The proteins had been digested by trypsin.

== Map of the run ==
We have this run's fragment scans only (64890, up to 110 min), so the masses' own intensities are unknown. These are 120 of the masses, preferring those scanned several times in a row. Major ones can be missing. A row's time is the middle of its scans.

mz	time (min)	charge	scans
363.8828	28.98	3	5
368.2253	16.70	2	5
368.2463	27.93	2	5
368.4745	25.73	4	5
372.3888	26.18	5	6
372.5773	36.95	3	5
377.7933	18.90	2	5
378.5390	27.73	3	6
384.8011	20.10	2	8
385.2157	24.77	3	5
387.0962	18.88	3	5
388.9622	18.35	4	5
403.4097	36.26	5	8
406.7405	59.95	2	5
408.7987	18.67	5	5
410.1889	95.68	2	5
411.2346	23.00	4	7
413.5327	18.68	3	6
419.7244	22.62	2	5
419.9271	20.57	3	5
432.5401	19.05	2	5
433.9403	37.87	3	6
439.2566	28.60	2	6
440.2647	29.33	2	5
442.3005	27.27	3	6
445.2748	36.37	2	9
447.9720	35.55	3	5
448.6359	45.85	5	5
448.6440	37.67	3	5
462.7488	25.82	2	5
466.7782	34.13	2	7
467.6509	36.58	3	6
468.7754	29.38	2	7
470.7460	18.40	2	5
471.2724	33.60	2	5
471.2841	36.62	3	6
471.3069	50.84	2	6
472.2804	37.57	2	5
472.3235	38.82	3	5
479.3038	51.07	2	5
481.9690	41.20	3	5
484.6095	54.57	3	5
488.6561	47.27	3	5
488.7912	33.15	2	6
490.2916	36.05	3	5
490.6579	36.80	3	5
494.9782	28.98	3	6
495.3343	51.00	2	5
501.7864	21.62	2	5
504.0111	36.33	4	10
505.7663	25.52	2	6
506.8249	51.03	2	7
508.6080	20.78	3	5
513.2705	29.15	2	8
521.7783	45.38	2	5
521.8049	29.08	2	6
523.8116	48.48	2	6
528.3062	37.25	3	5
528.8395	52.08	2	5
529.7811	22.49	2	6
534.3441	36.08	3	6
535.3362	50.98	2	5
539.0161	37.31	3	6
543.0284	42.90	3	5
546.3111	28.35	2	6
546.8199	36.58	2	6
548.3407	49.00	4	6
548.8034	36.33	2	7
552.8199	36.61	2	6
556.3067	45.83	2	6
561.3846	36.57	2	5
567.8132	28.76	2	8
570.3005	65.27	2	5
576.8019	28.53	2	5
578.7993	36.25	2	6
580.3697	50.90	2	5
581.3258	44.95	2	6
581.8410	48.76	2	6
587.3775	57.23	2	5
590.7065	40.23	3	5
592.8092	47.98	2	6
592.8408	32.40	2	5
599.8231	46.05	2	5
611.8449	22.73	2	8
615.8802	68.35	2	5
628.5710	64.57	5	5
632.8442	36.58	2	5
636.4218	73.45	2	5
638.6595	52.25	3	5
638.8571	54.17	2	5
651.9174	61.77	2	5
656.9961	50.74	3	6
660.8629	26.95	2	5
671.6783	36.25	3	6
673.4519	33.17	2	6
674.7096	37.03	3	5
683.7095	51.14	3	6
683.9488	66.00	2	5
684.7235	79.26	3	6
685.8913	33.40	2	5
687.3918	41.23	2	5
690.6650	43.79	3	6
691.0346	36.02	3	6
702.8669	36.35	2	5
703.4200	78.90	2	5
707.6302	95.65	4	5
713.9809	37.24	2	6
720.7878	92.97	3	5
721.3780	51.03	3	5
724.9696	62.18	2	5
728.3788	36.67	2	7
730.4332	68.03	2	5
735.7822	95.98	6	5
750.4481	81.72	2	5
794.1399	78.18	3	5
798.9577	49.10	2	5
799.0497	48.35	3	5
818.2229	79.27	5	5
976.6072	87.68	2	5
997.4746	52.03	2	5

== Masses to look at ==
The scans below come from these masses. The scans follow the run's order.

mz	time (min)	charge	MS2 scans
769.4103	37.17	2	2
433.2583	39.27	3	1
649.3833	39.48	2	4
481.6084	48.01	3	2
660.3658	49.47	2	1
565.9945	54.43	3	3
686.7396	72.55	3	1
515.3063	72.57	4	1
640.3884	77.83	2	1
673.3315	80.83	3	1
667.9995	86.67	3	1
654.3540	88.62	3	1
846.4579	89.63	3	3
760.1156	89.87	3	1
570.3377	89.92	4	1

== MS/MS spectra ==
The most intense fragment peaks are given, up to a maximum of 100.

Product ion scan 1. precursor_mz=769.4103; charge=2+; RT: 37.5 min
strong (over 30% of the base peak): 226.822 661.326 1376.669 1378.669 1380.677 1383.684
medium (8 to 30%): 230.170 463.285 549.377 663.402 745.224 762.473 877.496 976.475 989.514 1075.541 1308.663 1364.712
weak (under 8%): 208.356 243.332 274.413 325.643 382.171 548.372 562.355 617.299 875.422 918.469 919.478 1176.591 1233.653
Hits:
1) (tmtpro)-GTVTVN(deam)GQTAER | high
Marked peaks:
661.33 y6
877.50 b6
663.40 b4
1075.54 y10
976.48 y9
463.29 b2
762.47 b5
1176.59 y11
875.42 y8
562.36 b3

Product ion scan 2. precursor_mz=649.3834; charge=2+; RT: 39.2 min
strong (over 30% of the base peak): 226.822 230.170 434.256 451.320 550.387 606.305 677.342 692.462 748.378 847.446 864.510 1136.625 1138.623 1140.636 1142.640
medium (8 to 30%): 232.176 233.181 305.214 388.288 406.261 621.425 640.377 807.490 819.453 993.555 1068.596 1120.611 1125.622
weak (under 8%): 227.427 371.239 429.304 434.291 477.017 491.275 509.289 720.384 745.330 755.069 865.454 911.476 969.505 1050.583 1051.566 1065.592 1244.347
Hits:
1) (tmtpro)-EGDAAVK(tmtpro) | high
Marked peaks:
451.32 y1
606.31 b3
748.38 b5
847.45 b6
692.46 y4
550.39 y2
677.34 b4
434.26 b1
864.51 y6
621.43 y3
305.21 intact tag
640.38 prec-H2O++
406.26 a1
819.45 a6
807.49 y5
720.38 a5
491.28 b2
434.29 y1-NH3

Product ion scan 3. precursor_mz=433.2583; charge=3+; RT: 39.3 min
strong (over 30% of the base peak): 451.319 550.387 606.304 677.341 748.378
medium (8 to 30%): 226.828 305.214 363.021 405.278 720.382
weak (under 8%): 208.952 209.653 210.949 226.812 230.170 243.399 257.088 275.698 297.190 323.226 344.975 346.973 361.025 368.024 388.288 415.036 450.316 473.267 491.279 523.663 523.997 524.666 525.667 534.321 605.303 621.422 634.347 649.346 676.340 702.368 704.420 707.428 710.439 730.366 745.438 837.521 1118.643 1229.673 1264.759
The same neutral mass as scan 2, at another charge and at about the same time. Recurring here: that scan's b2, b3, b4, b5, y1, y2 and y3.
Hits:
1) (tmtpro)-EGDAAVK(tmtpro) | fairly high
Marked peaks:
451.32 y1
606.30 b3
677.34 b4
748.38 b5
550.39 y2
305.21 intact tag
720.38 a5
649.35 a4
491.28 b2
275.70 y2++
621.42 y3
473.27 b2-H2O
730.37 b5-H2O

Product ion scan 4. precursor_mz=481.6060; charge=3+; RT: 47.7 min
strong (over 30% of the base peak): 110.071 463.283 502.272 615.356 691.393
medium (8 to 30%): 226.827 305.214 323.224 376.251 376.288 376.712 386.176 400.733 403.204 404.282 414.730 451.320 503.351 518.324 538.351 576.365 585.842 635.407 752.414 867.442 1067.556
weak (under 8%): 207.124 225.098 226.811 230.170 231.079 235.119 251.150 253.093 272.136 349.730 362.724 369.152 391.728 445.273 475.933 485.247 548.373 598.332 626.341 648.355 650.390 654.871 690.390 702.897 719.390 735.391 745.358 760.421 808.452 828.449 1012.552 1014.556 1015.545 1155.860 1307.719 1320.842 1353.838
Hits:
1) (tmtpro)-ASIDHLVNNR | high
Marked peaks:
691.39 b4
502.27 y4
615.36 y5
110.07 Imm-H
463.28 b2
414.73 b5++
752.41 y6
403.20 y3
867.44 y7
376.71 y6++
376.25 b1
305.21 intact tag
576.37 b3
386.18 y3-NH3
1067.56 y9
272.14 y2-NH3
485.25 y4-NH3
253.09 int. DH
445.27 b2-H2O
735.39 y6-NH3
475.93 prec-NH3+++
251.15 int. HL
598.33 y5-NH3
225.10 int. DH-CO
548.37 a3
828.45 b5
626.34 b9-NH3++

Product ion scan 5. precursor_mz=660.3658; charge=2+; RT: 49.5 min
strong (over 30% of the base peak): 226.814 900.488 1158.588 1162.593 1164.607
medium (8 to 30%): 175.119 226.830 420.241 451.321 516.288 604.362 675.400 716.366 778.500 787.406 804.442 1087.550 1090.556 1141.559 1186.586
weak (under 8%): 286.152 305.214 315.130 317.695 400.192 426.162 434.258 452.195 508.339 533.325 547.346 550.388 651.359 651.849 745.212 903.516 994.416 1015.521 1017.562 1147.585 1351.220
Hits:
1) (tmtpro)-DLAAEVNAGR | high
Marked peaks:
900.49 y9
804.44 b5
516.29 y5
604.36 b3
420.24 b1
675.40 b4
175.12 y1
716.37 y7
787.41 y8
533.33 b2
1017.56 b7
305.21 intact tag
651.36 prec-H2O++
903.52 b6
400.19 y4-NH3
286.15 y3-NH3
651.85 prec-NH3++

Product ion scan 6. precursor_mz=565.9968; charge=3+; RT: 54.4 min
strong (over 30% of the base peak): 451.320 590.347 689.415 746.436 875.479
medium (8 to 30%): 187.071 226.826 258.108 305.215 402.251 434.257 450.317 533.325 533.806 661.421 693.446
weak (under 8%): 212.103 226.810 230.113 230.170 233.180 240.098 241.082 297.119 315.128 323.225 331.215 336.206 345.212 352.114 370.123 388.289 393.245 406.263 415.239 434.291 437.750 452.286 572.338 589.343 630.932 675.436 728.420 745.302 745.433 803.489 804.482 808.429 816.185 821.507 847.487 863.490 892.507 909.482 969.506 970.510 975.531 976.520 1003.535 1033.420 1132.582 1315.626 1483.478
Hits:
1) (tmtpro)-EVGVGEQEIK(tmtpro) | high
Marked peaks:
451.32 y1
590.35 b3
689.42 b4
746.44 b5
875.48 b6
661.42 a4
434.26 b1
693.45 y3
187.07 int. GE
533.33 b2
258.11 int. EQ
402.25 y4-H2O++
305.22 intact tag
804.48 y4-NH3
240.10 int. EQ-H2O
572.34 b3-H2O
1132.58 b8
821.51 y4
675.44 y3-H2O
847.49 a6
230.11 int. EQ-CO
406.26 a1
315.13 int. GEQ
297.12 int. GEQ-H2O
1003.54 b7
434.29 y1-NH3
728.42 b5-H2O
803.49 y4-H2O

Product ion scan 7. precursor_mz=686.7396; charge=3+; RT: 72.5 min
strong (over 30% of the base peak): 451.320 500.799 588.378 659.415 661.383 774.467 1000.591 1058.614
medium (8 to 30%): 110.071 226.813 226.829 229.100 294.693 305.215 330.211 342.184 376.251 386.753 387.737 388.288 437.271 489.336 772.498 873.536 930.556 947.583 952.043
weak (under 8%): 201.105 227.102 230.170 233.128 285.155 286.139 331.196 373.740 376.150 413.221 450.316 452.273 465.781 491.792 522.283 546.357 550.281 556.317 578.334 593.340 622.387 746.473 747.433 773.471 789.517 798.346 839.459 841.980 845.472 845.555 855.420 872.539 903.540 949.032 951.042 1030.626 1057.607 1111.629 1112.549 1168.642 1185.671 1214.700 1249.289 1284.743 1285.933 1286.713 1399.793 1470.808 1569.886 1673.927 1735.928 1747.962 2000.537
Hits:
1) (tmtpro)-AIGDIVGQPMLAHK(tmtpro) | high
Marked peaks:
661.38 b4
774.47 b5
451.32 y1
588.38 y2
659.42 y3
1000.59 y6
1058.61 b8
500.80 y6++
873.54 b6
294.69 y2++
930.56 b7
772.50 y4
489.34 b2
376.25 b1
229.10 int. PM
386.75 y4++
342.18 int. PML
305.22 intact tag
110.07 Imm-H
330.21 y3++
1030.63 a8
903.54 y5
201.11 int. PM-CO
413.22 int. PMLA
1185.67 y8
556.32 y7-NH3++
746.47 a5
285.16 int. VGQ
286.14 int. IGD
593.34 y8++
546.36 b3
550.28 int. PMLAH
452.27 y5++
1286.71 b10
1284.74 y9
1168.64 y8-NH3
1111.63 y7-NH3
1399.79 b11
841.98 y13++
1569.89 y12

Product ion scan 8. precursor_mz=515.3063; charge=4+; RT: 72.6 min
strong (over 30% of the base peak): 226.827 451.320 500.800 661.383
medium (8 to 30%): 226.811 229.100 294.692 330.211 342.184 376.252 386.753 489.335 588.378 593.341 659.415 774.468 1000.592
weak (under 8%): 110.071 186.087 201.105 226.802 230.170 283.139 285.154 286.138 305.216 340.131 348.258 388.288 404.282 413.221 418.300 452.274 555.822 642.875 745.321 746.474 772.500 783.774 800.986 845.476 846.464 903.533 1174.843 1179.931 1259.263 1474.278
The same neutral mass as scan 7, in a different charge state and at about the same time. Recurring here: scan 7's y3++, y4, y4++, y5, y5++, y6, y6++ and y8++.
Hits:
1) (tmtpro)-AIGDIVGQPMLAHK(tmtpro) | high
Marked peaks:
661.38 b4
500.80 y6++
451.32 y1
774.47 b5
588.38 y2
376.25 b1
659.42 y3
489.34 b2
593.34 y8++
294.69 y2++
386.75 y4++
342.18 int. PML
229.10 int. PM
330.21 y3++
1000.59 y6
772.50 y4
642.88 y9++
452.27 y5++
305.22 intact tag
413.22 int. PMLA
186.09 int. GQ
201.11 int. PM-CO
283.14 int. GQP
110.07 Imm-H
746.47 a5
348.26 a1
285.15 int. VGQ
286.14 int. IGD
903.53 y5

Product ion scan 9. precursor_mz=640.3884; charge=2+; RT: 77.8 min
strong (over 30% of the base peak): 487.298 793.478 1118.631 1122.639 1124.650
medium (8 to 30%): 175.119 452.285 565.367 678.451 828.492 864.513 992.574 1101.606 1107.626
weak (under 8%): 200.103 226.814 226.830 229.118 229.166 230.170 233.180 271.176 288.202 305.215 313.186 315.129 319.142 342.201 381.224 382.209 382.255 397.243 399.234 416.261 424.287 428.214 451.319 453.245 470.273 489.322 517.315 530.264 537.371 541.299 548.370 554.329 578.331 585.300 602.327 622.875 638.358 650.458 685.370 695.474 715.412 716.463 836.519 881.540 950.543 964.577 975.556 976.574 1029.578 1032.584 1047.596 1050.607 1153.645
Hits:
1) (tmtpro)-FLIDAQLR | high
Marked peaks:
487.30 y4
793.48 b4
565.37 b2
452.29 b1
175.12 y1
678.45 b3
992.57 b6
828.49 y7
864.51 b5
271.18 y2-NH3
602.33 y5
424.29 a1
715.41 y6
305.22 intact tag
975.56 b6-NH3
288.20 y2
585.30 y5-NH3
470.27 y4-NH3
964.58 a6
342.20 int. LID
416.26 y3
200.10 int. AQ
428.21 int. IDAQ
399.23 y3-NH3
315.13 int. DAQ
650.46 a3
537.37 a2
229.12 int. ID
313.19 int. AQL
836.52 a5

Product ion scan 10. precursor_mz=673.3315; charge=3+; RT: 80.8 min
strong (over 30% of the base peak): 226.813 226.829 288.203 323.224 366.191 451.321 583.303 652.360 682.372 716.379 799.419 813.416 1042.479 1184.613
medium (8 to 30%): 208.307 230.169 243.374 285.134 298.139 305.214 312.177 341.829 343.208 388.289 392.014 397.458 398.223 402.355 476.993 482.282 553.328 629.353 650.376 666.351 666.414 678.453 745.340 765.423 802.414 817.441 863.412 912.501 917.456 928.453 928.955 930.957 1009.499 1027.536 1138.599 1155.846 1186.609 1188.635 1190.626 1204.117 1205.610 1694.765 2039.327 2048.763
Hits:
1) (tmtpro)-YDVMNDLM(ox)SFGIHR | high
Marked peaks:
682.37 b3
583.30 b2
1042.48 b6
799.42 y7-CH4SO
716.38 y6
813.42 b4
482.28 y4
863.41 y7
629.35 y5
305.21 intact tag
912.50 y8-CH4SO
312.18 y2

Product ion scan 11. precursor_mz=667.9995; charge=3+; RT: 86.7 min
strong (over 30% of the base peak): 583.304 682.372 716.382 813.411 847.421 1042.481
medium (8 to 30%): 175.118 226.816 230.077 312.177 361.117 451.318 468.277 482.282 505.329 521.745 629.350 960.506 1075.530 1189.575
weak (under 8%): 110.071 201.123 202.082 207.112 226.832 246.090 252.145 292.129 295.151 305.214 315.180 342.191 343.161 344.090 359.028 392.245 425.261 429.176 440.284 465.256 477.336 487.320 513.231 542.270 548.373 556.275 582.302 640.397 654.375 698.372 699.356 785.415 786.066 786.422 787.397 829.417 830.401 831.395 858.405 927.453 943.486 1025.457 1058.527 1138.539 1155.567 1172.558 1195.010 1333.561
Relative to scan 10, the neutral mass is about 16.00 Da lighter. Shared peaks include that scan's b2, b3, b4, b6, y2, y4, y5 and y6. Moved by the same mass: scan 10's y7 to 847.42.
Hits:
1) (tmtpro)-YDVMNDLMSFGIHR | high
Marked peaks:
682.37 b3
583.30 b2
716.38 y6
847.42 y7
1042.48 b6
813.41 b4
482.28 y4
629.35 y5
175.12 y1
960.51 y8
361.12 int. MND
230.08 int. ND
468.28 b1
312.18 y2
1189.58 y10
1075.53 y9
295.15 y2-NH3
654.38 a3
830.40 y7-NH3
110.07 Imm-H
699.36 y6-NH3
1155.57 b7
425.26 y3
246.09 int. MN
1025.46 b6-NH3
305.21 intact tag
343.16 int. NDL
927.45 b5
829.42 y7-H2O
202.08 int. ND-CO
698.37 y6-H2O
465.26 y4-NH3
440.28 a1
785.42 a4
1138.54 b7-NH3
315.18 y5++
292.13 int. SFG
943.49 y8-NH3
1172.56 y10-NH3

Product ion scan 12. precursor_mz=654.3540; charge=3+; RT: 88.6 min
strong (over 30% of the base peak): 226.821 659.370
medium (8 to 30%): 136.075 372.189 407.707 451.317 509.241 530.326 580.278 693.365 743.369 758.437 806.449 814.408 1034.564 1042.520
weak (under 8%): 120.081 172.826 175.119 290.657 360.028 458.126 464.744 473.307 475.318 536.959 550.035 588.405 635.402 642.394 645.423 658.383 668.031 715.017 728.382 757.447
Hits:
1) (tmtpro)-M(ox)GAYAIDLLLAGYGGR | high
Marked peaks:
509.24 y5
814.41 b5
1042.52 b7
580.28 y6
743.37 b4
693.37 y7
806.45 y8
136.08 Imm-Y
1034.56 y10
175.12 y1

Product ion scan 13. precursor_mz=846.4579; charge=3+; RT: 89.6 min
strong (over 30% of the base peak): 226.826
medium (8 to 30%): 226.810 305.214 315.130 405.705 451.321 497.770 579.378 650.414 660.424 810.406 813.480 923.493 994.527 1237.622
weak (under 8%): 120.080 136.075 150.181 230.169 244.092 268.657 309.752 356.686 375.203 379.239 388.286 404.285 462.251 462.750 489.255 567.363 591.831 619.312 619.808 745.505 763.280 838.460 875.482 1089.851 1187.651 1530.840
Hits:
1) (tmtpro)-YNGGNLAQDLFNIYAQK(tmtpro) | high
Marked peaks:
451.32 y1
810.41 b5
813.48 y4
579.38 y2
650.41 y3
923.49 b6
994.53 b7
315.13 int. AQD
305.21 intact tag
1237.62 b9
136.08 Imm-Y
375.20 int. LFN
120.08 Imm-F

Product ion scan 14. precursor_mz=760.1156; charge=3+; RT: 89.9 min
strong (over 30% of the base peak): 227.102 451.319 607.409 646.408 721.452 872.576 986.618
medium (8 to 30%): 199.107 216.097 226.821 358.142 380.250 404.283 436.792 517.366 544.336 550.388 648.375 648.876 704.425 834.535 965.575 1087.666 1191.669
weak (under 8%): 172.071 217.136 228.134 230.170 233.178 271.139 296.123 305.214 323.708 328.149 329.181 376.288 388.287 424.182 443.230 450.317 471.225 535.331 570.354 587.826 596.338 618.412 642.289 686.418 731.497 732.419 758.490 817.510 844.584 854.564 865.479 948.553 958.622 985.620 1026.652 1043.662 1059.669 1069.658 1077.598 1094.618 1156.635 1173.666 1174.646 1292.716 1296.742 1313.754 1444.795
Hits:
1) (tmtpro)-VLELINTPEMLNGVK(tmtpro) | high
Marked peaks:
451.32 y1
646.41 b3
872.58 b5
607.41 y3
721.45 y4
227.10 int. PE
986.62 b6
1087.67 b7
404.28 b1
358.14 int. PEM
550.39 y2
834.54 y5
517.37 b2
704.43 y4-NH3
1191.67 y8
216.10 int. NT
199.11 int. TP
965.58 y6
817.51 y5-NH3
1069.66 b7-H2O
305.21 intact tag
228.13 int. IN
596.34 y8++
328.15 int. TPE
1174.65 y8-NH3
376.29 a1
642.29 int. PEMLNG
471.23 int. PEML
844.58 a5
587.83 y8-NH3++
948.55 y6-NH3
618.41 a3
958.62 a6
1313.75 b9
329.18 int. INT
1077.60 y7-NH3
172.07 int. NG
1094.62 y7
854.56 b5-H2O
1059.67 a7
1173.67 y8-H2O
271.14 int. NGV
1296.74 b9-NH3
1292.72 y9
1444.80 b10

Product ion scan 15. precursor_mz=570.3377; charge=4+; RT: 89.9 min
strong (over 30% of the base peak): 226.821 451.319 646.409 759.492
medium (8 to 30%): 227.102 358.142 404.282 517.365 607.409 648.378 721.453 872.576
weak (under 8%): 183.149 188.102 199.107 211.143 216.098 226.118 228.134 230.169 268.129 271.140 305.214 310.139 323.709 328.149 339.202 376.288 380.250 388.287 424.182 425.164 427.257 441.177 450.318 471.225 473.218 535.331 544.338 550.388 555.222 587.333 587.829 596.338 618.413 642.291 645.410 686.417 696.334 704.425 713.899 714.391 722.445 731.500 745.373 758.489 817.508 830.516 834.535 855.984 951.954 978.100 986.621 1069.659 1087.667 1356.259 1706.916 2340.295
Same neutral mass as scan 14, in a different charge state and at about the same time. Recurring here: that scan's b6, b7, y1, y2, y3, y4, y5 and y8++.
Hits:
1) (tmtpro)-VLELINTPEMLNGVK(tmtpro) | high
Marked peaks:
451.32 y1
646.41 b3
759.49 b4
872.58 b5
404.28 b1
607.41 y3
227.10 int. PE
721.45 y4
517.37 b2
358.14 int. PEM
550.39 y2
986.62 b6
305.21 intact tag
216.10 int. NT
199.11 int. TP
471.23 int. PEML
834.54 y5
376.29 a1
642.29 int. PEMLNG
1087.67 b7
596.34 y8++
704.43 y4-NH3
228.13 int. IN
731.50 a4
618.41 a3
188.10 int. NT-CO
328.15 int. TPE
1069.66 b7-H2O
271.14 int. NGV
587.83 y8-NH3++
310.14 int. TPE-H2O
587.33 y8-H2O++
817.51 y5-NH3

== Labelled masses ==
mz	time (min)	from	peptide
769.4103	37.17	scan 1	(tmtpro)-GTVTVN(deam)GQTAER
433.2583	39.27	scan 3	(tmtpro)-EGDAAVK(tmtpro)
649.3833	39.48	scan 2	(tmtpro)-EGDAAVK(tmtpro)
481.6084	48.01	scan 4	(tmtpro)-ASIDHLVNNR
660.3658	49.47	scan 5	(tmtpro)-DLAAEVNAGR
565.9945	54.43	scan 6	(tmtpro)-EVGVGEQEIK(tmtpro)
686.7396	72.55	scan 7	(tmtpro)-AIGDIVGQPMLAHK(tmtpro)
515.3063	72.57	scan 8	(tmtpro)-AIGDIVGQPMLAHK(tmtpro)
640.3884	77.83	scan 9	(tmtpro)-FLIDAQLR
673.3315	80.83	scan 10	(tmtpro)-YDVMNDLM(ox)SFGIHR
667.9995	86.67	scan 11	(tmtpro)-YDVMNDLMSFGIHR
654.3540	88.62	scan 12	(tmtpro)-M(ox)GAYAIDLLLAGYGGR
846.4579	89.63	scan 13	(tmtpro)-YNGGNLAQDLFNIYAQK(tmtpro)
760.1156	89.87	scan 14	(tmtpro)-VLELINTPEMLNGVK(tmtpro)
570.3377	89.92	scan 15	(tmtpro)-VLELINTPEMLNGVK(tmtpro)